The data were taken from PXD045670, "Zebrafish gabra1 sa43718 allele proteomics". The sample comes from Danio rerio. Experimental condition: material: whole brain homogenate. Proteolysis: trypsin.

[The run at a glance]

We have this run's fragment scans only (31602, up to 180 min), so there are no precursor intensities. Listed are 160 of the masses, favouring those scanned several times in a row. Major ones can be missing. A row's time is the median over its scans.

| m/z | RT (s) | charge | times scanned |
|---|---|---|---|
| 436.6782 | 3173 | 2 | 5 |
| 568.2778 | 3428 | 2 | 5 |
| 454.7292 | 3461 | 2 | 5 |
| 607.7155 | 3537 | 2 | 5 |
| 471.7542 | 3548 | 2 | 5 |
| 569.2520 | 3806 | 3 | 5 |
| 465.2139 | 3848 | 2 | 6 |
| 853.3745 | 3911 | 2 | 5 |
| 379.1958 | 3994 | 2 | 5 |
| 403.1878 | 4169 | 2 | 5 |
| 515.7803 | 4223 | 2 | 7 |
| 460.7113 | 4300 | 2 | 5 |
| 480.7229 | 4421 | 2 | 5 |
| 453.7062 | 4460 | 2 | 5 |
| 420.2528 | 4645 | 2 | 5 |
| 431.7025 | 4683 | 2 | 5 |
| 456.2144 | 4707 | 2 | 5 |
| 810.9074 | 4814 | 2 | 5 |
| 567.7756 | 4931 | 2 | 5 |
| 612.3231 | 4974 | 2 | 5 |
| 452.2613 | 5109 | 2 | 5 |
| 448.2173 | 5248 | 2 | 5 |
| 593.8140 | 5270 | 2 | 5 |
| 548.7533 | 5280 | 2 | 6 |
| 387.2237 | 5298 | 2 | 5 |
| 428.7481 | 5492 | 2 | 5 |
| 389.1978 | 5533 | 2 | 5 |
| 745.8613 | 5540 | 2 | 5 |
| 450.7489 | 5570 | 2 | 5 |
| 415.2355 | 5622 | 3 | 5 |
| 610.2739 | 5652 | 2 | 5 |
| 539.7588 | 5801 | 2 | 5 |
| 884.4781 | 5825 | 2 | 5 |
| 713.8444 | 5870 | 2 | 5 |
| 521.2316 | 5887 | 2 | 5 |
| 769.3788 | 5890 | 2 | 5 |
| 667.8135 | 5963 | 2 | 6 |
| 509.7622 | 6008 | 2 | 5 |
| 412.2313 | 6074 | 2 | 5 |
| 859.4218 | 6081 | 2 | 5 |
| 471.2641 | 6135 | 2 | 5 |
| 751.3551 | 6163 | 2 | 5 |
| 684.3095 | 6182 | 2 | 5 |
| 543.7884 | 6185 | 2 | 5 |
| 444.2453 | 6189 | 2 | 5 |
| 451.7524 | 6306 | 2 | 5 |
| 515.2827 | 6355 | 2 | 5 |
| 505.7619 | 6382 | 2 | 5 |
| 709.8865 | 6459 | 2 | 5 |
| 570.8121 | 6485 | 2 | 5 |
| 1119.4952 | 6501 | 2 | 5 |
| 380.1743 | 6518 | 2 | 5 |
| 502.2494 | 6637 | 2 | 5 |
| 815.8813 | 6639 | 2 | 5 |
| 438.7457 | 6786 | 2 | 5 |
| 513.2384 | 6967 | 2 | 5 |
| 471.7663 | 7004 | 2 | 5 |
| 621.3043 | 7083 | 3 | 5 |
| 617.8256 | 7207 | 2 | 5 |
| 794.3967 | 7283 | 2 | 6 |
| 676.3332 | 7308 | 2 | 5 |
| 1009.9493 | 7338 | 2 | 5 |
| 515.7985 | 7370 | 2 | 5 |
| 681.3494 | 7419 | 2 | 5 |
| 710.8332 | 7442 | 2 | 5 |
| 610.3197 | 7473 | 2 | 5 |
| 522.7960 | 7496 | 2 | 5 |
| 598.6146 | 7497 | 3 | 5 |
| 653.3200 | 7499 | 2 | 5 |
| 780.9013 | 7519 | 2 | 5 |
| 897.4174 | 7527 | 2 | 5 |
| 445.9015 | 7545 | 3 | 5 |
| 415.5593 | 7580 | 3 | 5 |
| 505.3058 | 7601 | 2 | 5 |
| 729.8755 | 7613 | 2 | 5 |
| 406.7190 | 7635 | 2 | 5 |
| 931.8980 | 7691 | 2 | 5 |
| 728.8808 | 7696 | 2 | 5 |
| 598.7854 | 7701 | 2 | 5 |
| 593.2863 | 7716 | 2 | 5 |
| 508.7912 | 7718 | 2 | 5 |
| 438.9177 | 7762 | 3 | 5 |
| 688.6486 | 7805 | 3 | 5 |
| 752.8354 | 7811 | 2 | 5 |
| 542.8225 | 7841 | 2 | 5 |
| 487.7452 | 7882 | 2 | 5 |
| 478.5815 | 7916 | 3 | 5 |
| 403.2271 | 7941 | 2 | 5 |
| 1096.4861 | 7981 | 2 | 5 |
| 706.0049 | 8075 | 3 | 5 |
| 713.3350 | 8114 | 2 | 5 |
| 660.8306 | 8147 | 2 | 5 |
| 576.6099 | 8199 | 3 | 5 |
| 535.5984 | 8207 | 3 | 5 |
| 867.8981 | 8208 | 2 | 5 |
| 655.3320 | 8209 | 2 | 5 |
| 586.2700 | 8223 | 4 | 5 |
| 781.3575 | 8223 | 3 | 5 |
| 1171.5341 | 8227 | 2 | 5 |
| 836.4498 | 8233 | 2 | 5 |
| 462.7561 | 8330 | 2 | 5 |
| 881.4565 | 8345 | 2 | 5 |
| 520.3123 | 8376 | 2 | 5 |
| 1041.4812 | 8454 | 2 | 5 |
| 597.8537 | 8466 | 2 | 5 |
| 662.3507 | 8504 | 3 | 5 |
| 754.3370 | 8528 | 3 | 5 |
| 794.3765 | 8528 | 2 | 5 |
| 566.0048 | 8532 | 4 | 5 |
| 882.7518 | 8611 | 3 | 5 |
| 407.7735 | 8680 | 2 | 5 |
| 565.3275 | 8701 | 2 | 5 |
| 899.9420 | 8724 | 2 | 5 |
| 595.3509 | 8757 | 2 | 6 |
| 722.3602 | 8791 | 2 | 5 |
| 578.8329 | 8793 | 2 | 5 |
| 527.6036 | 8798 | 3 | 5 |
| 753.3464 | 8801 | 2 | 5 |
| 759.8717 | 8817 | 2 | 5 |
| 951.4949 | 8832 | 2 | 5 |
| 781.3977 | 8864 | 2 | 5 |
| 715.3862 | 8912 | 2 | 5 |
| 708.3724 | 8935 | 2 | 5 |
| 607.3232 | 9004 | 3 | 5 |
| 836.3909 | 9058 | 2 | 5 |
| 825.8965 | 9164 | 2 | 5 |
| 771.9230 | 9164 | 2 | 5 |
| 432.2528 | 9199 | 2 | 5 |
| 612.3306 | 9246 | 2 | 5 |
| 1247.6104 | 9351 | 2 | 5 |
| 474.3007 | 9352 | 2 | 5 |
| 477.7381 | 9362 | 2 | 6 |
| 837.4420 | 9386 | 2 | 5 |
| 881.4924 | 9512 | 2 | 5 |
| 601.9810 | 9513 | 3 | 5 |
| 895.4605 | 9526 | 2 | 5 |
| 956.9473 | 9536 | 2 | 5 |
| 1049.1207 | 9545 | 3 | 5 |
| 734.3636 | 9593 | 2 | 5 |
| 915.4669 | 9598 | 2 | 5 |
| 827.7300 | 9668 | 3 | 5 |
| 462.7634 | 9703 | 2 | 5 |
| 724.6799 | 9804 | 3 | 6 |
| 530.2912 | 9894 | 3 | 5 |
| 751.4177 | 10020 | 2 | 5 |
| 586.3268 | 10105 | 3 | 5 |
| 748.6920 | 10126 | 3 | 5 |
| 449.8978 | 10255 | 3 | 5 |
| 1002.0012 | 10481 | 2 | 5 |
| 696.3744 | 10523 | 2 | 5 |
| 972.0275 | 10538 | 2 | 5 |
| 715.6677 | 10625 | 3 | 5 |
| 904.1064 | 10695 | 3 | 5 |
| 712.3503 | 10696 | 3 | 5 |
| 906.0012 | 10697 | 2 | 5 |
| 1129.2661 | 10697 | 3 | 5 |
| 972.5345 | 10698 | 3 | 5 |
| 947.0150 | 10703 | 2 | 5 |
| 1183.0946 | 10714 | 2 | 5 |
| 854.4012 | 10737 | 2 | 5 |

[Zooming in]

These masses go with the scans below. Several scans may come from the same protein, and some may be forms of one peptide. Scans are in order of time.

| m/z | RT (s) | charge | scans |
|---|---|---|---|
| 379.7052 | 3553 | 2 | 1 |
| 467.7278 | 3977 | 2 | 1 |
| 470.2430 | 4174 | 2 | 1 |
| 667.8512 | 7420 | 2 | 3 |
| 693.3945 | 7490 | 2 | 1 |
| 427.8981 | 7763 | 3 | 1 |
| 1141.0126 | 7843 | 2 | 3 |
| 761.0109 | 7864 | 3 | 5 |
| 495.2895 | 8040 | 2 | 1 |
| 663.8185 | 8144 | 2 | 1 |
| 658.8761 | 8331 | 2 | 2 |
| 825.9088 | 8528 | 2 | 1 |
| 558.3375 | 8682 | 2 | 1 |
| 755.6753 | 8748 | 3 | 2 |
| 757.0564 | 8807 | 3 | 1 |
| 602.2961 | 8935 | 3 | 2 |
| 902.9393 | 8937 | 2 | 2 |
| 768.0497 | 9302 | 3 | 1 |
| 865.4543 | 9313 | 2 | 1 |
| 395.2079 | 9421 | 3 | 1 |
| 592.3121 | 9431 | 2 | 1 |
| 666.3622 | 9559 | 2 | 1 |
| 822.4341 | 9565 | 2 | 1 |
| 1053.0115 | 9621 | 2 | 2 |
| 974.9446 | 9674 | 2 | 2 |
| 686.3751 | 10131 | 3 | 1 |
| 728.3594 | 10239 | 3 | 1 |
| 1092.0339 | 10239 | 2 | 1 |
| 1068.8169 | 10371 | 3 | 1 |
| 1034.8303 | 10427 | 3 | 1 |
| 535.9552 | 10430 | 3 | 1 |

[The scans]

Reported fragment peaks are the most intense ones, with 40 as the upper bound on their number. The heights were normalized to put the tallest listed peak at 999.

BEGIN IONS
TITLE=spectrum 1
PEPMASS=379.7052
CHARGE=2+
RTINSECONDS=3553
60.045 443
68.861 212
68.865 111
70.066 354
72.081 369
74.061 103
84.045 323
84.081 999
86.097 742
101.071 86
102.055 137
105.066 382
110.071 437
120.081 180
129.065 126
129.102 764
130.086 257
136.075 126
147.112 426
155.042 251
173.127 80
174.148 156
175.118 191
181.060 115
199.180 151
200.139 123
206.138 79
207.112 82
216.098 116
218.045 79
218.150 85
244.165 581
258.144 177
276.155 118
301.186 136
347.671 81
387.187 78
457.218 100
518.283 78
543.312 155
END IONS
First choice: SQVAEPK - 0.65; else other - 0.35
Source protein: Zinc finger, MYND domain containing 11 (zmynd11, Q08CT0), if the peptide is right
Fragment ions: 60.045 [a1+], 70.066 [imm P], 72.081 [imm V], 84.045 [imm E-H2O], 84.081 [imm K-NH3], 101.071 [imm Q], 102.055 [imm E], 129.102 [y1-H2O+], 130.086 [y1-NH3+], 147.112 [y1+], 216.098 [b2+], 244.165 [y2+], 543.312 [y5+]

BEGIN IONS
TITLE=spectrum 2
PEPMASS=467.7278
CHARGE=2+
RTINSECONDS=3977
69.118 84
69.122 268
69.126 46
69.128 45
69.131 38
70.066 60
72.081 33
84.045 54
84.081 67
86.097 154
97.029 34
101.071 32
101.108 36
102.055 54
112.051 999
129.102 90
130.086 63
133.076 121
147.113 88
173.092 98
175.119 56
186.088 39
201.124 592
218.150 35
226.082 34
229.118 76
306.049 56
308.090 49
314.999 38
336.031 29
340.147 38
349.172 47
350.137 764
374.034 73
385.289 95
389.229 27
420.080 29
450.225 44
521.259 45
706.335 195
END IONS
First choice: DIGQATSDK - 0.99
Source protein: UPF0690 protein C1orf52 homolog (zgc:65873, Q7SZP2)
Fragment ions: 84.045 [imm Q-NH3], 84.081 [imm K-NH3], 86.097 [imm L/I], 101.071 [imm Q], 101.108 [imm K], 129.102 [y1-H2O+], 130.086 [y1-NH3+], 147.113 [y1+], 201.124 [a2+], 229.118 [b2+], 349.172 [y3+], 450.225 [y4+], 521.259 [y5+], 706.335 [y7+]

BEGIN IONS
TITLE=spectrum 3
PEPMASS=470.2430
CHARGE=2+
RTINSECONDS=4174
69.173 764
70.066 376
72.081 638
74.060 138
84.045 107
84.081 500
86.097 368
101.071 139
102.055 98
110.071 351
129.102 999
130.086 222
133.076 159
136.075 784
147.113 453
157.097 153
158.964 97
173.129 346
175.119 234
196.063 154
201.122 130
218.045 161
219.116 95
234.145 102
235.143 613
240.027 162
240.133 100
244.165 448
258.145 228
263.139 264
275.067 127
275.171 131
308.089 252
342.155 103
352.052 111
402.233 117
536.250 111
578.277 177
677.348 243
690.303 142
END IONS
First choice: VYVTSDQK - 0.99
Source protein: Apoptosis inducing factor mitochondria associated 4 isoform X1 (aifm4, A0A8M2B3X2)
Fragment ions: 72.081 [imm V], 74.060 [imm T], 84.045 [imm Q-NH3], 84.081 [imm K-NH3], 101.071 [imm Q], 129.102 [y1-H2O+], 130.086 [y1-NH3+], 136.075 [imm Y], 147.113 [y1+], 235.143 [a2+], 258.145 [y2-NH3+], 263.139 [b2+], 275.171 [y2+], 578.277 [y5+], 677.348 [y6+]

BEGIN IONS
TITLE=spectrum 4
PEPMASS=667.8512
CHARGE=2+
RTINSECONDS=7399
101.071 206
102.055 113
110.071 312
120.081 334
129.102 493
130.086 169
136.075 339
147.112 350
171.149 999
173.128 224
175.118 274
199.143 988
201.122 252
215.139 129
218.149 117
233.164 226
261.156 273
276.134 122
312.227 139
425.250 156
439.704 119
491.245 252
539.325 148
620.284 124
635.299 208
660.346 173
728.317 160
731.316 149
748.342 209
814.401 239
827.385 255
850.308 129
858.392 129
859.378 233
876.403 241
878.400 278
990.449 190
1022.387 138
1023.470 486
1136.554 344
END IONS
First choice: VVIFQQETENK - 0.99
Source protein: Serine/threonine-protein phosphatase 2A 55 kDa regulatory subunit B (ppp2r2ab, Q6PGU9)
Fragment ions: 101.071 [imm Q], 102.055 [imm E], 120.081 [imm F], 129.102 [y1-H2O+], 130.086 [y1-NH3+], 147.112 [y1+], 171.149 [a2+], 199.143 [b2+], 261.156 [y2+], 276.134 [int(FQ)], 312.227 [b3+], 491.245 [y4+], 620.284 [y5+], 731.316 [y6-NH3+], 748.342 [y6+], 858.392 [y7-H2O+], 859.378 [y7-NH3+], 876.403 [y7+], 1023.470 [y8+], 1136.554 [y9+]

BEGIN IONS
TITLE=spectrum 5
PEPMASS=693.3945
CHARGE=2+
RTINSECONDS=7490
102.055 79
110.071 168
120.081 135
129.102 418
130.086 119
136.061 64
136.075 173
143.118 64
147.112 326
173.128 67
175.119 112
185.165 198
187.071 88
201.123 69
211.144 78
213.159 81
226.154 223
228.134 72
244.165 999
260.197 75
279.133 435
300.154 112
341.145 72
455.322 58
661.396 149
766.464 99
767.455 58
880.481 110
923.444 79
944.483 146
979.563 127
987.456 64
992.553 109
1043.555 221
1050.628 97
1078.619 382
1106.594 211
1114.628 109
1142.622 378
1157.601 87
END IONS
First choice: IVM(ox)ELRADVVPK - 0.90
Source protein: Peptidyl-prolyl cis-trans isomerase (ppiab, Q6PC53)
Fragment ions: 102.055 [imm E], 129.102 [y1-H2O+], 130.086 [y1-NH3+], 147.112 [y1+], 185.165 [a2+], 213.159 [b2+], 226.154 [y2-H2O+], 244.165 [y2+], 661.396 [prec-CH4SO++], 880.481 [b8-CH4SO+], 944.483 [b8+], 1043.555 [b9+], 1078.619 [b10-CH4SO+], 1114.628 [a10+], 1142.622 [b10+]

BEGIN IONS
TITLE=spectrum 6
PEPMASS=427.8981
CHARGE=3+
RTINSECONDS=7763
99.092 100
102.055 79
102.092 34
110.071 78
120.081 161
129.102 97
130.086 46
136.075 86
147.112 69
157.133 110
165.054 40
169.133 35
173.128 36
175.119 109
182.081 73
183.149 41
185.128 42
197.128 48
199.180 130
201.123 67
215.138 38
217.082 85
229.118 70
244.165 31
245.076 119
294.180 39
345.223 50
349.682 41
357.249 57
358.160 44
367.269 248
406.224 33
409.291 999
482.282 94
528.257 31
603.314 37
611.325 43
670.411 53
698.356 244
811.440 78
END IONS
First choice: ILDEISEHGIR - 0.99
Source protein: Uncharacterized protein isoform X1 (zgc:63587, A0A8M2BJN0)
Fragment ions: 102.055 [imm E], 110.071 [imm H], 175.119 [y1+], 199.180 [a2+], 345.223 [y3+], 349.682 [y6++], 358.160 [int(LDE)], 406.224 [y7++], 482.282 [y4+], 528.257 [y9++], 611.325 [y5+], 698.356 [y6+], 811.440 [y7+]

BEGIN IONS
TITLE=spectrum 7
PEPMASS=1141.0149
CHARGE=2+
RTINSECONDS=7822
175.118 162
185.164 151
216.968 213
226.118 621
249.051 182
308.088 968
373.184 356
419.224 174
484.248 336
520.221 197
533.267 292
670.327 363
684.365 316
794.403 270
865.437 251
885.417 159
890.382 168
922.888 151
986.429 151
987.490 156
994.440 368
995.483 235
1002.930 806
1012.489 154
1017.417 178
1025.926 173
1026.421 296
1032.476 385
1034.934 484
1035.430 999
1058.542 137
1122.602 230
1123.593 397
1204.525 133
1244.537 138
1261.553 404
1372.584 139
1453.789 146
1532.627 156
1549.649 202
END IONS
First choice: VIPQFM(ox)C(cam)QGGDFTNHNGTGGK - 0.90
Source protein: Peptidyl-prolyl cis-trans isomerase (ppiab, Q6PC53)
Fragment ions: 185.164 [a2+], 373.184 [int(PQF)], 419.224 [y5+], 520.221 [int(PQFM(ox))], 533.267 [y6+], 670.327 [y7+], 885.417 [y9+], 922.888 [b16-H2O++], 1002.930 [y19-CH4SO++], 1025.926 [y19-H2O++], 1026.421 [y19-NH3++], 1032.476 [y10+], 1034.934 [y19++], 1035.430 [y19++ 13C], 1204.525 [y12+], 1244.537 [y13-NH3+], 1261.553 [y13+], 1372.584 [y14-NH3+], 1532.627 [y15-NH3+], 1549.649 [y15+]

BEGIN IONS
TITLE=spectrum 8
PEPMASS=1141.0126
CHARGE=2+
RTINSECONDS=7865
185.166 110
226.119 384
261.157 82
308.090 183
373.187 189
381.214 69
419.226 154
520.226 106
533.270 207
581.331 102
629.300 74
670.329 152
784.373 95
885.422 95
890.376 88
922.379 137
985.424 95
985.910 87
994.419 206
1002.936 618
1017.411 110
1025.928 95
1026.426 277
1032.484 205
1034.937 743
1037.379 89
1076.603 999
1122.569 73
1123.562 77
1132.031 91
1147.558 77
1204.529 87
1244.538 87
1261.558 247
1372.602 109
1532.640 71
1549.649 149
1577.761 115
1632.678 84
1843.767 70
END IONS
The same precursor as scan 7. Shared peaks include that scan's y6+, y7+, y9+, y10+, y12+, y13+, y15+ and y19++.
First choice: VIPQFM(ox)C(cam)QGGDFTNHNGTGGK - 0.99
Source protein: Peptidyl-prolyl cis-trans isomerase (ppiab, Q6PC53)
Fragment ions: 185.166 [a2+], 226.119 [int(PQ)], 261.157 [y3+], 373.187 [int(PQF)], 419.226 [y5+], 520.226 [int(PQFM(ox))], 533.270 [y6+], 670.329 [y7+], 784.373 [y8+], 885.422 [y9+], 890.376 [y17-CH4SO++], 922.379 [y17++], 1002.936 [y19-CH4SO++], 1025.928 [y19-H2O++], 1026.426 [y19-NH3++], 1032.484 [y10+], 1034.937 [y19++], 1204.529 [y12+], 1244.538 [y13-NH3+], 1261.558 [y13+], 1372.602 [y14-NH3+], 1549.649 [y15+], 1632.678 [y16-CH4SO+], 1843.767 [y17+]

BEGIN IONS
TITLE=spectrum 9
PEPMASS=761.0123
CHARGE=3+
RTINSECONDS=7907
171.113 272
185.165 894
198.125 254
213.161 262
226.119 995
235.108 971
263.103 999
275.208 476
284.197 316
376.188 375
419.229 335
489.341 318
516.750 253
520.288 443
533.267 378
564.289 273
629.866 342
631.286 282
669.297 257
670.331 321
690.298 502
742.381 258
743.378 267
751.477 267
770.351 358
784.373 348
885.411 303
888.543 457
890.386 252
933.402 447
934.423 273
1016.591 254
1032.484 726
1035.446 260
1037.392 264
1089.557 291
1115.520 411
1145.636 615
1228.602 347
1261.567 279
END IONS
The same neutral mass as scan 7, at another charge. Shared peaks include that scan's y5+, y6+, y7+, y9+, y10+ and y13+.
First choice: VIPQFM(ox)C(cam)QGGDFTNHNGTGGK - 0.90
Source protein: Peptidyl-prolyl cis-trans isomerase (ppiab, Q6PC53)
Fragment ions: 185.165 [a2+], 213.161 [b2+], 419.229 [y5+], 516.750 [y10++], 533.267 [y6+], 631.286 [y13++], 670.331 [y7+], 690.298 [y19+++], 784.373 [y8+], 885.411 [y9+], 1032.484 [y10+], 1261.567 [y13+]
Probably mixed in: DFIEQHYVTLKK, 2+, precursor 760.91. Ions: 263.103 [b2+], 275.208 [y2+], 376.188 [b3+], 489.341 [y4+], 751.477 [y6+], 770.351 [b6+], 1016.591 [y8+], 1145.636 [y9+]

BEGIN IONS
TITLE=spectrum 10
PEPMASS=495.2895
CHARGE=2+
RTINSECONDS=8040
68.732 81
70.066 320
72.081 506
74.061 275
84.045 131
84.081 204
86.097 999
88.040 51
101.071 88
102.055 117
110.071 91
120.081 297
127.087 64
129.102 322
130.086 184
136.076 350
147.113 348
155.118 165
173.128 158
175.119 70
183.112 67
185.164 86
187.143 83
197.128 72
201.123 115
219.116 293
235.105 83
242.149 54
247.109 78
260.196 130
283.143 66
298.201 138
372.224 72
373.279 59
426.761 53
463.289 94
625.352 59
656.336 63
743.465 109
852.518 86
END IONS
First choice: M(ox)VEQLLLK - 0.99
Source protein: Anion exchange protein (slc4a1a, Q7ZZJ7)
Fragment ions: 72.081 [imm V], 84.045 [imm E-H2O], 84.081 [imm K-NH3], 86.097 [imm L/I], 101.071 [imm Q], 102.055 [imm E], 129.102 [y1-H2O+], 130.086 [y1-NH3+], 147.113 [y1+], 183.112 [b2-CH4SO+], 219.116 [a2+], 242.149 [int(QL)], 247.109 [b2+], 260.196 [y2+], 373.279 [y3+], 463.289 [prec-CH4SO++], 743.465 [y6+]

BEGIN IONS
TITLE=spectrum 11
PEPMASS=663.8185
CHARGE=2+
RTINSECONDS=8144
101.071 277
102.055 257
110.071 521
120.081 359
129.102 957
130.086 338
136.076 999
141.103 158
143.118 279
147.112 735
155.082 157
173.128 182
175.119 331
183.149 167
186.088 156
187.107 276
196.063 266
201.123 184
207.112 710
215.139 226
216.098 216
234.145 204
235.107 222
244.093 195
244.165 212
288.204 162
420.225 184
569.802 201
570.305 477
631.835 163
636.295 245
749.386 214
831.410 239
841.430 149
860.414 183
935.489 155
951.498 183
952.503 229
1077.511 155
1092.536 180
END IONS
First choice: AYSQQLTDWSK - 0.99
Source protein: Protein kinase C and casein kinase substrate in neurons protein 1 (pacsin1b, Q4V920)
Fragment ions: 101.071 [imm Q], 129.102 [y1-H2O+], 130.086 [y1-NH3+], 136.076 [imm Y], 147.112 [y1+], 207.112 [a2+], 234.145 [y2+], 235.107 [b2+], 420.225 [y3+], 636.295 [y5+], 749.386 [y6+], 860.414 [y7-NH3+], 1092.536 [y9+]

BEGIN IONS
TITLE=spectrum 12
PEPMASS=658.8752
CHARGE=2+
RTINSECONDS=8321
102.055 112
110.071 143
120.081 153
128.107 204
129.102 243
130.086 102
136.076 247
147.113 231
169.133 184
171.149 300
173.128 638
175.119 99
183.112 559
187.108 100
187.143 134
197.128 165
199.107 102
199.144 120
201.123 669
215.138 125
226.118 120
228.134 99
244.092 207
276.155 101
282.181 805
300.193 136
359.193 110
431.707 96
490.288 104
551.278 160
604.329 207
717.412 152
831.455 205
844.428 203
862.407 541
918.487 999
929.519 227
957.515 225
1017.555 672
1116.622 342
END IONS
First choice: VTVVSNLNTLEK - 0.99
Source protein: Uncharacterized protein LOC767682 (sb:cb283, Q08CQ0)
Fragment ions: 102.055 [imm E], 129.102 [y1-H2O+], 130.086 [y1-NH3+], 147.113 [y1+], 171.149 [int(VV-CO)], 173.128 [a2+], 183.112 [b2-H2O+], 187.108 [int(VS)], 187.143 [int(TL-CO)], 197.128 [int(TL-H2O)], 199.144 [int(VV)], 201.123 [b2+], 215.138 [int(TL)], 228.134 [int(NL)], 276.155 [y2+], 282.181 [b3-H2O+], 300.193 [b3+], 490.288 [y4+], 604.329 [y5+], 717.412 [y6+], 831.455 [y7+], 918.487 [y8+], 1017.555 [y9+], 1116.622 [y10+]

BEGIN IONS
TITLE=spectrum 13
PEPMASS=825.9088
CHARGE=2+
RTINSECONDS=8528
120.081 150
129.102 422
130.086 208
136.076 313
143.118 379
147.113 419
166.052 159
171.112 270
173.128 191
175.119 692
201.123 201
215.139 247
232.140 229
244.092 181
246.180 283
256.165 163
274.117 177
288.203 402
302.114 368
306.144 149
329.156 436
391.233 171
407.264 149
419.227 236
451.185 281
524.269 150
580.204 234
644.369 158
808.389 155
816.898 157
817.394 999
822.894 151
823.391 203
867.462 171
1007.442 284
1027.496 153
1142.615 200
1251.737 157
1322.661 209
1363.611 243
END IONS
First choice: RGDAESYVELNELR - 0.90
Source protein: Anion exchange protein (slc4a1a, Q7ZZJ7)
Fragment ions: 136.076 [imm Y], 175.119 [y1+], 244.092 [int(GDA)], 288.203 [y2+], 329.156 [b3+], 451.185 [int(AESY)], 644.369 [y5+], 816.898 [prec-H2O++], 817.394 [prec-NH3++], 1007.442 [b9+], 1322.661 [y11+], 1363.611 [b12+]

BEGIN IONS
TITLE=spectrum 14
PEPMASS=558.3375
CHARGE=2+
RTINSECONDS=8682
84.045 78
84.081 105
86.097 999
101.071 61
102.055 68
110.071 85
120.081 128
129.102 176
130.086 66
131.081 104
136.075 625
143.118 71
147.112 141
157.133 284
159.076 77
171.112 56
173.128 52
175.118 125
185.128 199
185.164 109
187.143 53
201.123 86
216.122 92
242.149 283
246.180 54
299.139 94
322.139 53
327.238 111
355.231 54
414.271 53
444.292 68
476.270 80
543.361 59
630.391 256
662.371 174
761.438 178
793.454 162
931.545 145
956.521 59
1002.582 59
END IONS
First choice: LAGLVSVTEVK - 0.99
Source protein: Anamorsin (ciapin1, Q6AZB3)
Fragment ions: 84.045 [imm E-H2O], 84.081 [imm K-NH3], 86.097 [imm L/I], 102.055 [imm E], 129.102 [y1-H2O+], 130.086 [y1-NH3+], 143.118 [int(GL-CO)], 147.112 [y1+], 157.133 [a2+], 171.112 [int(GL)], 173.128 [int(VT-CO)], 185.128 [b2+], 201.123 [int(VT)], 242.149 [b3+], 246.180 [y2+], 327.238 [a4+], 355.231 [b4+], 476.270 [y4+], 662.371 [y6+], 761.438 [y7+], 931.545 [y9+], 1002.582 [y10+]

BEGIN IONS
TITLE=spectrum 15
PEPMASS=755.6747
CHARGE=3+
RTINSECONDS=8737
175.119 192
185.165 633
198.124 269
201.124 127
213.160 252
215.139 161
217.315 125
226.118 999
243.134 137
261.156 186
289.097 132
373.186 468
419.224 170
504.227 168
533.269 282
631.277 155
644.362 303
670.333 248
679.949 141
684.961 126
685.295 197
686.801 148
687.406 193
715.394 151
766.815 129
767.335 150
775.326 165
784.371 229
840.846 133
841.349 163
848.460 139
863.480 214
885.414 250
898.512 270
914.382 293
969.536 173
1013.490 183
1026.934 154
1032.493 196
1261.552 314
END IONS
Against scan 8, this peptide measures about 16.01 Da lighter. Recurring here: that scan's y3+, y5+, y6+, y7+, y8+, y9+, y10+ and y13+. Moved by the same mass, divided by the ion's charge: that scan's y17++ to 914.382, y19++ to 1026.934.
First choice: VIPQFMC(cam)QGGDFTNHNGTGGK - 0.99
Source protein: Peptidyl-prolyl cis-trans isomerase (ppiab, Q6PC53)
Fragment ions: 185.165 [a2+], 198.124 [int(PQ-CO)], 213.160 [b2+], 226.118 [int(PQ)], 261.156 [y3+], 289.097 [int(C(cam)Q)], 373.186 [int(PQF)], 419.224 [y5+], 504.227 [int(PQFM)], 533.269 [y6+], 631.277 [y13++], 670.333 [y7+], 684.961 [y19+++], 685.295 [y19+++ 13C], 686.801 [y14-NH3++], 766.815 [y15-NH3++], 767.335 [y8-NH3+], 775.326 [y15++], 784.371 [y8+], 840.846 [y16++], 841.349 [y16++ 13C], 885.414 [y9+], 914.382 [y17++], 1026.934 [y19++], 1032.493 [y10+], 1261.552 [y13+]

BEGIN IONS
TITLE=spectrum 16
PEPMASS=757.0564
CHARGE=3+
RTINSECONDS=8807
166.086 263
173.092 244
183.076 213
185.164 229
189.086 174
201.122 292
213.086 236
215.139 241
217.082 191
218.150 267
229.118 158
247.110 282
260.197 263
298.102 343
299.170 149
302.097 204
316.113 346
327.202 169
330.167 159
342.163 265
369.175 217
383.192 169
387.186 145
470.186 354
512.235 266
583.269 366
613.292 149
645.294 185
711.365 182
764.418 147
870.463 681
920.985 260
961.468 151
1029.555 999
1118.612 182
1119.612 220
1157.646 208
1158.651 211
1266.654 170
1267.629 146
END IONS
First choice: EADLTPDEQLKPQTNISELK - 0.90
Source protein: Band 4.1-like protein 3a isoform X6 (epb41l3a, A0AC58IQ69)
Fragment ions: 173.092 [a2+], 183.076 [b2-H2O+], 260.197 [y2+], 298.102 [b3-H2O+], 316.113 [b3+], 330.167 [int(DLT)], 470.186 [int(PDEQ)], 512.235 [b5-H2O+], 583.269 [int(PDEQL)], 711.365 [int(PDEQLK)], 764.418 [y13++], 870.463 [y15++], 920.985 [y16++], 1029.555 [y9+], 1157.646 [y10+], 1158.651 [y10+ 13C]

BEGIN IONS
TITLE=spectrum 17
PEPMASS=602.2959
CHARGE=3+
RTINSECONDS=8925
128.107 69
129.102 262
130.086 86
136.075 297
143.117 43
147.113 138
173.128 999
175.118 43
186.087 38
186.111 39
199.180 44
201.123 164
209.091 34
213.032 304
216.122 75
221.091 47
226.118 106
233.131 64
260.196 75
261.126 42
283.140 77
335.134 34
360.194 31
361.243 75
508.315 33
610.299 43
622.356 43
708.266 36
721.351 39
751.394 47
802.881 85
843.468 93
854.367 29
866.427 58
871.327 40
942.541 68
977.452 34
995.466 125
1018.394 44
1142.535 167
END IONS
First choice: SIYGNKFEDENFTLK - 0.99
Source protein: Peptidyl-prolyl cis-trans isomerase (ppiab, Q6PC53)
Fragment ions: 129.102 [y1-H2O+], 130.086 [y1-NH3+], 136.075 [imm Y], 147.113 [y1+], 173.128 [a2+], 201.123 [b2+], 221.091 [int(YG)], 260.196 [y2+], 335.134 [int(YGN)], 361.243 [y3+], 508.315 [y4+], 622.356 [y5+], 721.351 [y12++], 751.394 [y6+], 802.881 [y13++], 866.427 [y7+], 977.452 [y8-H2O+], 995.466 [y8+], 1142.535 [y9+]

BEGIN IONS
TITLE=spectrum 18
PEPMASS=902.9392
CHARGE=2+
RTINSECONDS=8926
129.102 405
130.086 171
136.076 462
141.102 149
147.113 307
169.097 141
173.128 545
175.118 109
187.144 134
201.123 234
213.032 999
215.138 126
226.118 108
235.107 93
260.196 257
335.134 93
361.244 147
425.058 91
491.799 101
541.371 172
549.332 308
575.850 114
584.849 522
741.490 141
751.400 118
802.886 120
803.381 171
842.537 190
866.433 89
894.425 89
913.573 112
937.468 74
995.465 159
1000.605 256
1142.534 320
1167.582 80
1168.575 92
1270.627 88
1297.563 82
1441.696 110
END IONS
The same neutral mass as scan 17, in a different charge state and at about the same time. The peaks in common include that scan's y1+, y2+, y3+, y6+, y7+, y8+, y9+ and y13++.
First choice: SIYGNKFEDENFTLK - 0.99
Source protein: Peptidyl-prolyl cis-trans isomerase (ppiab, Q6PC53)
Fragment ions: 129.102 [y1-H2O+], 130.086 [y1-NH3+], 136.076 [imm Y], 147.113 [y1+], 173.128 [a2+], 187.144 [int(TL-CO)], 201.123 [b2+], 215.138 [int(TL)], 260.196 [y2+], 335.134 [int(YGN)], 361.244 [y3+], 751.400 [y6+], 802.886 [y13++], 866.433 [y7+], 894.425 [prec-NH3++], 995.465 [y8+], 1142.534 [y9+], 1270.627 [y10+], 1297.563 [b11+], 1441.696 [y12+]

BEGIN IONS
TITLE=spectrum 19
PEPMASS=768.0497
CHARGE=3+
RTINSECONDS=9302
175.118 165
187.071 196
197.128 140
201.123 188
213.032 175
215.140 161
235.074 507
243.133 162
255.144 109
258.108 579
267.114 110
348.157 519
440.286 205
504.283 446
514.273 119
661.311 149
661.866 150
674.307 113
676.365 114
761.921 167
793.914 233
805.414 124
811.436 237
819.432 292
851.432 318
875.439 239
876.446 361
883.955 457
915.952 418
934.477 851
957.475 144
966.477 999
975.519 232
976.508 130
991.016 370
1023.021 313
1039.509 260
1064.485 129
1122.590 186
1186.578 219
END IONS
First choice: AGELTEDEVERVVTIM(ox)QNPR - 0.90
Source protein: Small ribosomal subunit protein uS13 (rps18, Q8JGS9)
Fragment ions: 175.118 [y1+], 255.144 [y2-NH3+], 258.108 [b3+], 514.273 [y4+], 661.311 [y5+], 761.921 [y13-CH4SO++], 793.914 [y13++], 811.436 [y7-CH4SO+], 819.432 [y14-CH4SO++], 851.432 [y14++], 875.439 [y7+], 883.955 [y15-CH4SO++], 915.952 [y15++], 934.477 [y16-CH4SO++], 957.475 [y8-NH3+], 966.477 [y16++], 991.016 [y17-CH4SO++], 1023.021 [y17++]

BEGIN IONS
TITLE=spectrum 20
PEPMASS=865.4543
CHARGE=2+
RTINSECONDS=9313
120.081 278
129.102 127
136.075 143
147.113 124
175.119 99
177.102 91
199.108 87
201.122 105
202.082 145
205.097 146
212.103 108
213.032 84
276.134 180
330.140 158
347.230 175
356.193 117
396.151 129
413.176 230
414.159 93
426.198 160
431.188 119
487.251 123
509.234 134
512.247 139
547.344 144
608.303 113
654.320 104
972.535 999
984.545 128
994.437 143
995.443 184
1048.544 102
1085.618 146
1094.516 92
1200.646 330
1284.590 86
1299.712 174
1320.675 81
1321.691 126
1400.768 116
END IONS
First choice: SNQTVDIPDNVTVSLK - 0.99
Source protein: Large ribosomal subunit protein uL6 (rpl9, Q6DRM3)
Fragment ions: 129.102 [y1-H2O+], 147.113 [y1+], 201.122 [int(TV)], 202.082 [b2+], 330.140 [b3+], 347.230 [y3+], 413.176 [b4-H2O+], 414.159 [b4-NH3+], 426.198 [int(PDNV)], 431.188 [b4+], 512.247 [b5-H2O+], 547.344 [y5+], 972.535 [y9+], 1085.618 [y10+], 1200.646 [y11+], 1299.712 [y12+], 1400.768 [y13+]

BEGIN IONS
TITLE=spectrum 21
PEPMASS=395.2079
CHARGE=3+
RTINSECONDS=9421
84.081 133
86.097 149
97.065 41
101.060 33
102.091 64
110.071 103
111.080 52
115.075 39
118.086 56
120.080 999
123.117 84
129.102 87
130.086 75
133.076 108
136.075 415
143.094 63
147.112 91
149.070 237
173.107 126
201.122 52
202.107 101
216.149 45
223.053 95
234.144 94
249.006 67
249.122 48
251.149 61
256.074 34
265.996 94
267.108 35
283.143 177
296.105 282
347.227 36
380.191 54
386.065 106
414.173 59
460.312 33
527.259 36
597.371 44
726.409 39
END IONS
First choice: FYFEHLLSK - 0.90
Source protein: calcium/calmodulin-dependent protein kinase (camk2g1, A0A8M2B2E6)
Fragment ions: 84.081 [imm K-NH3], 86.097 [imm L/I], 110.071 [imm H], 120.080 [imm F], 129.102 [y1-H2O+], 130.086 [y1-NH3+], 136.075 [imm Y], 147.112 [y1+], 201.122 [int(LS)], 234.144 [y2+], 251.149 [int(HL)], 267.108 [int(EH)], 283.143 [a2+], 347.227 [y3+], 380.191 [int(EHL)], 414.173 [int(FEH)], 460.312 [y4+], 527.259 [int(FEHL)], 597.371 [y5+], 726.409 [y6+]

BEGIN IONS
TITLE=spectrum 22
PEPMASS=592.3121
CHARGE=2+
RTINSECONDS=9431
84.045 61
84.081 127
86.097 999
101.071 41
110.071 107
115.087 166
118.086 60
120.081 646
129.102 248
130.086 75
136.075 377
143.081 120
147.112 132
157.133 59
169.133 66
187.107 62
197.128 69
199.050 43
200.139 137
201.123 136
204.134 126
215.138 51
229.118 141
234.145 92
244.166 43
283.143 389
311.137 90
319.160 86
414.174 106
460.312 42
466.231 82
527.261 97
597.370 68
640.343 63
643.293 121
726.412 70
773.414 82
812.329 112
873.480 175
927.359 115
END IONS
Same neutral mass as scan 21, in a different charge state and at about the same time. Shared peaks include that scan's y1+, y2+, y4+, y5+ and y6+.
First choice: FYFEHLLSK - 0.99
Source protein: calcium/calmodulin-dependent protein kinase (camk2g1, A0A8M2B2E6)
Fragment ions: 84.045 [imm E-H2O], 84.081 [imm K-NH3], 86.097 [imm L/I], 110.071 [imm H], 120.081 [imm F], 129.102 [y1-H2O+], 130.086 [y1-NH3+], 136.075 [imm Y], 147.112 [y1+], 201.123 [int(LS)], 234.145 [y2+], 283.143 [a2+], 311.137 [b2+], 414.174 [int(FEH)], 460.312 [y4+], 527.261 [int(FEHL)], 597.370 [y5+], 726.412 [y6+], 873.480 [y7+]

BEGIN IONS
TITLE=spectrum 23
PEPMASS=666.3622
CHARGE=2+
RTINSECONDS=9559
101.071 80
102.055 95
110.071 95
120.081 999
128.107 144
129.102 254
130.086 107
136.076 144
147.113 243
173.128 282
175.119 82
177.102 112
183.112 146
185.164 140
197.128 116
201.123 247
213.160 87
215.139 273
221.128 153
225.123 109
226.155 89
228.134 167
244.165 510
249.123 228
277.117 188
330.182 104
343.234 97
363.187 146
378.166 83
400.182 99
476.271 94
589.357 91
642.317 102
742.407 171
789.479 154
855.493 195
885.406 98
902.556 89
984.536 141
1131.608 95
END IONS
First choice: VTFELNADVVPK - 0.99
Source protein: a variant or close relative of Peptidyl-prolyl cis-trans isomerase (ppiab, Q6PC53)
Fragment ions: 102.055 [imm E], 120.081 [imm F], 129.102 [y1-H2O+], 130.086 [y1-NH3+], 147.113 [y1+], 173.128 [a2+], 183.112 [b2-H2O+], 197.128 [int(VP)], 201.123 [b2+], 221.128 [int(TF-CO)], 226.155 [y2-H2O+], 228.134 [int(LN)], 244.165 [y2+], 249.123 [int(TF)], 277.117 [int(FE)], 330.182 [b3-H2O+], 343.234 [y3+], 378.166 [int(TFE)], 400.182 [int(NADV)], 742.407 [y7+], 855.493 [y8+], 984.536 [y9+], 1131.608 [y10+]

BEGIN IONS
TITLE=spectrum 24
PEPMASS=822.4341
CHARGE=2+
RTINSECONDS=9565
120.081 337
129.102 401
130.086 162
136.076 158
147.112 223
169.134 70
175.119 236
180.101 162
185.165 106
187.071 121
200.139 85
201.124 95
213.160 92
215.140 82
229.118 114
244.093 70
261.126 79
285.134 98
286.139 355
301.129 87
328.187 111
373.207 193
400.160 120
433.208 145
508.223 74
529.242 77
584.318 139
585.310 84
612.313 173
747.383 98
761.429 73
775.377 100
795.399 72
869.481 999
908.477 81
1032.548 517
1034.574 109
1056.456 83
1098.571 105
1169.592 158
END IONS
First choice: VIDFHYPNELLQR - 0.99
Source protein: Glutamate decarboxylase 2 (gad2, F1R9E8)
Fragment ions: 120.081 [imm F], 136.076 [imm Y], 175.119 [y1+], 185.165 [a2+], 201.124 [int(ID-CO)], 213.160 [b2+], 229.118 [int(ID)], 244.093 [int(NE)], 285.134 [int(FH)], 301.129 [int(HY)], 328.187 [b3+], 400.160 [int(DFH)], 584.318 [a5+], 585.310 [y9++], 612.313 [b5+], 747.383 [a6+], 775.377 [b6+], 869.481 [y7+], 1032.548 [y8+]

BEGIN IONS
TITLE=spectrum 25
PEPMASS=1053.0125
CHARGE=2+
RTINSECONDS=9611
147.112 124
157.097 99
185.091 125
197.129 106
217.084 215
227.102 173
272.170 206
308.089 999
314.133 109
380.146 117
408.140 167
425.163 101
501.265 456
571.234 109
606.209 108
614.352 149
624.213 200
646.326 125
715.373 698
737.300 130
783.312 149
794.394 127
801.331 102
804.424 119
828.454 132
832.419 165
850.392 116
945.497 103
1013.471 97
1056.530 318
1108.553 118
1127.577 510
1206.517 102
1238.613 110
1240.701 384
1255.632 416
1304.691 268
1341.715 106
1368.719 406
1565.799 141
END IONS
First choice: SEYEDILQANNLPSSATPR - 0.99
Source protein: Uncharacterized protein LOC767682 (sb:cb283, Q08CQ0)
Fragment ions: 157.097 [int(PS-CO)], 185.091 [int(PS)], 217.084 [b2+], 272.170 [y2+], 380.146 [b3+], 408.140 [int(YED)], 606.209 [b5-H2O+], 624.213 [b5+], 715.373 [y7+], 737.300 [b6+], 828.454 [y8+], 850.392 [b7+], 1056.530 [y10+], 1127.577 [y11+], 1238.613 [y12-NH3+], 1255.632 [y12+], 1368.719 [y13+]

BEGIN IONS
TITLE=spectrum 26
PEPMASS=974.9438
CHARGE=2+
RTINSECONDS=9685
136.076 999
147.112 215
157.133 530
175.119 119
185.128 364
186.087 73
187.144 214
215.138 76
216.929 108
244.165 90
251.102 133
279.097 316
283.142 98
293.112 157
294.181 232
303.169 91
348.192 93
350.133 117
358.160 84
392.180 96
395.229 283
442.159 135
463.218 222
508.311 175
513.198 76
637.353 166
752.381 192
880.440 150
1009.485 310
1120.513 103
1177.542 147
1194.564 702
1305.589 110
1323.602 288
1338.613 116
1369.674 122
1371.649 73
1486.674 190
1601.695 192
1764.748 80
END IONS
First choice: ALYDYEGQEQDELTFK - 0.99
Source protein: Protein kinase C and casein kinase substrate in neurons protein 1 (pacsin1b, Q4V920)
Fragment ions: 136.076 [imm Y], 147.112 [y1+], 157.133 [a2+], 185.128 [b2+], 186.087 [int(GQ)], 187.144 [int(LT-CO)], 215.138 [int(LT)], 251.102 [int(YD-CO)], 279.097 [int(YD)], 293.112 [int(YE)], 294.181 [y2+], 348.192 [b3+], 350.133 [int(YEG)], 358.160 [int(DEL)], 392.180 [int(LYD)], 395.229 [y3+], 442.159 [int(YDY)], 463.218 [b4+], 508.311 [y4+], 637.353 [y5+], 752.381 [y6+], 880.440 [y7+], 1009.485 [y8+], 1120.513 [y9-NH3+], 1177.542 [y10-NH3+], 1194.564 [y10+], 1305.589 [y11-H2O+], 1323.602 [y11+], 1486.674 [y12+], 1601.695 [y13+], 1764.748 [y14+]

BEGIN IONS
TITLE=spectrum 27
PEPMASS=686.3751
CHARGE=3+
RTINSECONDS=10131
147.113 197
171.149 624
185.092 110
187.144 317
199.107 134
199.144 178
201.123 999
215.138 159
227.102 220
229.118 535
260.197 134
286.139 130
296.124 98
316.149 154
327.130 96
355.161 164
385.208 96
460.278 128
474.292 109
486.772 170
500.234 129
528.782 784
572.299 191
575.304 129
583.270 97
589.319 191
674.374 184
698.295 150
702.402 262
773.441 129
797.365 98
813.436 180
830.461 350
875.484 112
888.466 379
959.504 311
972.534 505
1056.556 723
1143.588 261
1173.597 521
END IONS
First choice: TILSNQTVDIPDNVTVSLK - 0.90
Source protein: Large ribosomal subunit protein uL6 (rpl9, Q6DRM3)
Fragment ions: 147.113 [y1+], 187.144 [a2+], 215.138 [b2+], 260.197 [y2+], 486.772 [y9++], 875.484 [y8+], 972.534 [y9+]
Probably mixed in: DLSPEQLDDVLK, 2+, precursor 686.35. Ions: 229.118 [b2+], 316.149 [b3+], 474.292 [y4+], 589.319 [y5+], 702.402 [y6+], 830.461 [y7+], 959.504 [y8+], 1056.556 [y9+], 1143.588 [y10+]

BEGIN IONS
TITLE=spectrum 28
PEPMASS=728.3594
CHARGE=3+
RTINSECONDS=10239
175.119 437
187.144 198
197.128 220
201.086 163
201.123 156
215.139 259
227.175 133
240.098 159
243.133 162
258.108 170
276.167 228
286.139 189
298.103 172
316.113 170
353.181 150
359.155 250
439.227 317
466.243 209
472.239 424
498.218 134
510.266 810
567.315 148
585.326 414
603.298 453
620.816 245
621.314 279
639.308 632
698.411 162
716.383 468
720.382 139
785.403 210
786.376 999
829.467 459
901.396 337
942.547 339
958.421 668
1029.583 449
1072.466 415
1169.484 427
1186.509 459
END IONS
First choice: ITEQLIEAVNNGDFEAYTR - 0.99
Source protein: calcium/calmodulin-dependent protein kinase (camk2g1, A0A8M2B2E6)
Fragment ions: 175.119 [y1+], 187.144 [a2+], 197.128 [b2-H2O+], 201.086 [int(EA)], 215.139 [b2+], 227.175 [int(LI)], 240.098 [int(EQ-H2O)], 243.133 [int(IE)], 258.108 [int(EQ)], 276.167 [y2+], 359.155 [int(TEQ)], 439.227 [y3+], 472.239 [b4+], 510.266 [y4+], 567.315 [b5-H2O+], 585.326 [b5+], 639.308 [y5+], 698.411 [b6+], 786.376 [y6+], 901.396 [y7+], 958.421 [y8+], 1072.466 [y9+], 1169.484 [y10-NH3+], 1186.509 [y10+]

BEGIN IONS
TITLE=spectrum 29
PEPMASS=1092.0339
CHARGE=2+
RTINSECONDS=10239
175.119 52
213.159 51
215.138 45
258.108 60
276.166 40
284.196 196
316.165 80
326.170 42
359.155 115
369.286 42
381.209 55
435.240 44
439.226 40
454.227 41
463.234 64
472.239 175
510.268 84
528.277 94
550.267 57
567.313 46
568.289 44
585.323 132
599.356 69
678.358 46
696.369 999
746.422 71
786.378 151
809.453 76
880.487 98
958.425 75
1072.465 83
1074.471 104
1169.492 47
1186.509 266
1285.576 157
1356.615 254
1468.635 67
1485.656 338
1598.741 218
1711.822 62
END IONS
The same neutral mass as scan 28, at another charge and at about the same time. Shared peaks include scan 28's y1+, y2+, y3+, y4+, y6+, y8+, y9+ and y10+.
First choice: ITEQLIEAVNNGDFEAYTR - 0.99
Source protein: calcium/calmodulin-dependent protein kinase (camk2g1, A0A8M2B2E6)
Fragment ions: 175.119 [y1+], 215.138 [b2+], 258.108 [int(EQ)], 276.166 [y2+], 326.170 [b3-H2O+], 359.155 [int(TEQ)], 439.226 [y3+], 454.227 [b4-H2O+], 472.239 [b4+], 510.268 [y4+], 567.313 [b5-H2O+], 585.323 [b5+], 786.378 [y6+], 958.425 [y8+], 1072.465 [y9+], 1169.492 [y10-NH3+], 1186.509 [y10+], 1285.576 [y11+], 1356.615 [y12+], 1468.635 [y13-NH3+], 1485.656 [y13+], 1598.741 [y14+], 1711.822 [y15+]

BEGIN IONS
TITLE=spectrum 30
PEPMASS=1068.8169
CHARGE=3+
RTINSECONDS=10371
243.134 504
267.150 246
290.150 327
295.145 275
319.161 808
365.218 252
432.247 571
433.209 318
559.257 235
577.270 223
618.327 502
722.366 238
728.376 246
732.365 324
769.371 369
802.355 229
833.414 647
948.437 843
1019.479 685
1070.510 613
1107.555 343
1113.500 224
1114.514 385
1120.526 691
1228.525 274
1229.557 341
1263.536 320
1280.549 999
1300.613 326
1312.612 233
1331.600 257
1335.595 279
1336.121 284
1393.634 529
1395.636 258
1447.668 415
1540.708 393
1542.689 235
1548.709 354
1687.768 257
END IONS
First choice: GTLSM(ox)ANAGPNTNGSQFFIC(cam)TADTNWLDGK - 0.90
Source protein: Peptidyl-prolyl cis-trans isomerase (ppiab, Q6PC53)
Fragment ions: 267.150 [int(FF-CO)], 295.145 [int(FF)], 319.161 [y3+], 432.247 [y4+], 559.257 [b6-H2O+], 577.270 [b6+], 618.327 [y5+], 732.365 [y6+], 802.355 [b9-NH3+], 833.414 [y7+], 948.437 [y8+], 1019.479 [y9+], 1113.500 [b12-H2O+], 1120.526 [y10+], 1228.525 [b13-NH3+], 1263.536 [y11-NH3+], 1280.549 [y11+], 1393.634 [y12+], 1540.708 [y13+], 1687.768 [y14+]

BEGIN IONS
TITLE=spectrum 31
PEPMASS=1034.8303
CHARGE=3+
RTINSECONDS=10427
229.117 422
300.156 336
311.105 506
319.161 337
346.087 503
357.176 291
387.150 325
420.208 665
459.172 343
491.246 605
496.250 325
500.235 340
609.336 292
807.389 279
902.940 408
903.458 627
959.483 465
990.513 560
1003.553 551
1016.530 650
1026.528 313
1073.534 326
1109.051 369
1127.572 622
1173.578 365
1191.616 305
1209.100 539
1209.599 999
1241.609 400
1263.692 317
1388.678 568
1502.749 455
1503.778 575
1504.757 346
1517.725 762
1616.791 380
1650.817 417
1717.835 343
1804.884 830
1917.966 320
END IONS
First choice: GAIDDDVAEADIISTVEFNHSGELLATGDK - 0.99
Source protein: Serine/threonine-protein phosphatase 2A 55 kDa regulatory subunit B (ppp2r2ab, Q6PGU9)
Fragment ions: 229.117 [int(ID)], 300.156 [int(AID)], 319.161 [y3+], 346.087 [int(DDD)], 357.176 [b4+], 387.150 [int(AEAD)], 420.208 [y4+], 459.172 [int(IDDD)], 491.246 [y5+], 902.940 [y17++], 959.483 [y18++], 990.513 [y10+], 1073.534 [y20++], 1109.051 [y21++], 1127.572 [y11+], 1173.578 [y22++], 1209.100 [y23++], 1209.599 [y23++ 13C], 1241.609 [y12+], 1388.678 [y13+], 1517.725 [y14+], 1616.791 [y15+], 1717.835 [y16+], 1804.884 [y17+], 1917.966 [y18+]

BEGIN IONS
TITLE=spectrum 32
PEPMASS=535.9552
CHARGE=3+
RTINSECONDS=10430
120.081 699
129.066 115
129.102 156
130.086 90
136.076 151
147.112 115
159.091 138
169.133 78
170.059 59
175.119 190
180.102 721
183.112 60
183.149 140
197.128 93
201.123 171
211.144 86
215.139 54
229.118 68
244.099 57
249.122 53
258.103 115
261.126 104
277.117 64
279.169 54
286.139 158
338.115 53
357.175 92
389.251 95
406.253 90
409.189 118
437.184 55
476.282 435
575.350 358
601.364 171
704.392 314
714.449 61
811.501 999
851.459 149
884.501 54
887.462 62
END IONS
First choice: AGEVLGDLFEVSTIR - 0.99
Source protein: Uncharacterized protein LOC767682 (sb:cb283, Q08CQ0)
Fragment ions: 120.081 [imm F], 129.066 [b2+], 175.119 [y1+], 286.139 [int(GEV)], 357.175 [b4+], 389.251 [y3+], 476.282 [y4+], 575.350 [y5+], 704.392 [y6+], 851.459 [y7+]

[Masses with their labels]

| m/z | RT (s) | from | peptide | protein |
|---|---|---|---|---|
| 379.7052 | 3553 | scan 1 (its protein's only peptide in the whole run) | SQVAEPK (uncertain) | zmynd11, if the peptide is right (rests on one peptide) |
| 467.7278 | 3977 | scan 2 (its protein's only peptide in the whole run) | DIGQATSDK | zgc:65873 (rests on one peptide) |
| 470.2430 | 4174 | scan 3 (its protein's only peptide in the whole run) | VYVTSDQK | aifm4 (rests on one peptide) |
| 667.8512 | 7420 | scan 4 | VVIFQQETENK | ppp2r2ab |
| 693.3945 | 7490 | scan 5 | IVM(ox)ELRADVVPK | ppiab |
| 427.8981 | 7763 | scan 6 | ILDEISEHGIR | Uncharacterized protein isoform X1 (A0A8M2BJN0) |
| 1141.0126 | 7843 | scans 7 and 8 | VIPQFM(ox)C(cam)QGGDFTNHNGTGGK | ppiab |
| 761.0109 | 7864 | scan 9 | VIPQFM(ox)C(cam)QGGDFTNHNGTGGK | ppiab |
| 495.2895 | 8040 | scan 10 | M(ox)VEQLLLK | slc4a1a |
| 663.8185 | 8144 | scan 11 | AYSQQLTDWSK | pacsin1b |
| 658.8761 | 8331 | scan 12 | VTVVSNLNTLEK | sb:cb283 |
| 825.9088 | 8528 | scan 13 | RGDAESYVELNELR | slc4a1a |
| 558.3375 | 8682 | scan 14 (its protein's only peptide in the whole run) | LAGLVSVTEVK | ciapin1 (rests on one peptide) |
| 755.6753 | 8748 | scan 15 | VIPQFMC(cam)QGGDFTNHNGTGGK | ppiab |
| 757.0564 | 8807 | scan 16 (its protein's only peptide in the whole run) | EADLTPDEQLKPQTNISELK | epb41l3a (rests on one peptide) |
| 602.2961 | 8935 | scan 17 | SIYGNKFEDENFTLK | ppiab |
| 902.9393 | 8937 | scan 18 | SIYGNKFEDENFTLK | ppiab |
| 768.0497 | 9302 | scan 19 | AGELTEDEVERVVTIM(ox)QNPR | rps18 |
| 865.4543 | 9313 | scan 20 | SNQTVDIPDNVTVSLK | rpl9 |
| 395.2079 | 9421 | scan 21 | FYFEHLLSK | camk2g1 |
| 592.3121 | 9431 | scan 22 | FYFEHLLSK | camk2g1 |
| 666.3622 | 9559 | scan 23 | VTFELNADVVPK | a variant or close relative of ppiab |
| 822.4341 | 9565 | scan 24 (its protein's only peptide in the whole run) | VIDFHYPNELLQR | gad2 (rests on one peptide) |
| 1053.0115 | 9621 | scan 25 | SEYEDILQANNLPSSATPR | sb:cb283 |
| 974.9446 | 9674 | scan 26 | ALYDYEGQEQDELTFK | pacsin1b |
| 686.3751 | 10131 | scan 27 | TILSNQTVDIPDNVTVSLK | rpl9 |
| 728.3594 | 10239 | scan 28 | ITEQLIEAVNNGDFEAYTR | camk2g1 |
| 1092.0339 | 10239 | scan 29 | ITEQLIEAVNNGDFEAYTR | camk2g1 |
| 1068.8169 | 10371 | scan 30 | GTLSM(ox)ANAGPNTNGSQFFIC(cam)TADTNWLDGK | ppiab |
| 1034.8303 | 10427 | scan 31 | GAIDDDVAEADIISTVEFNHSGELLATGDK | ppp2r2ab |
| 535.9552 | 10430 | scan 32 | AGEVLGDLFEVSTIR | sb:cb283 |

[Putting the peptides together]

- Scans 4 and 31: 2 peptides of Serine/threonine-protein phosphatase 2A 55 kDa regulatory subunit B (ppp2r2ab, Q6PGU9). These scans cover residues 20-49 and 53-63 of its 448 residues.
- Scans 5, 7, 8, 9, 15, 17, 18, 23 and 30: 5 peptides of Peptidyl-prolyl cis-trans isomerase (ppiab, Q6PC53) or of its close relatives.
- Scans 10 and 13: 2 peptides of Anion exchange protein (slc4a1a, Q7ZZJ7). These scans cover residues 72-85 and 150-157 of its 905 residues.
- Scans 11 and 26: 2 peptides of Protein kinase C and casein kinase substrate in neurons protein 1 (pacsin1b, Q4V920). These scans cover residues 54-64 and 393-408 of its 445 residues.
- Scans 12, 25 and 32: 3 peptides of Uncharacterized protein LOC767682 (sb:cb283, Q08CQ0). These scans cover residues 209-220, 410-424 and 435-453 of its 512 residues.
- Scans 20 and 27: 2 peptides of Large ribosomal subunit protein uL6 (rpl9, Q6DRM3). These scans cover residues 3-21 of its 193 residues.
- Scans 21, 22, 28 and 29: 2 peptides of calcium/calmodulin-dependent protein kinase (camk2g1, A0A8M2B2E6). These scans cover residues 502-520 and 546-554 of its 627 residues.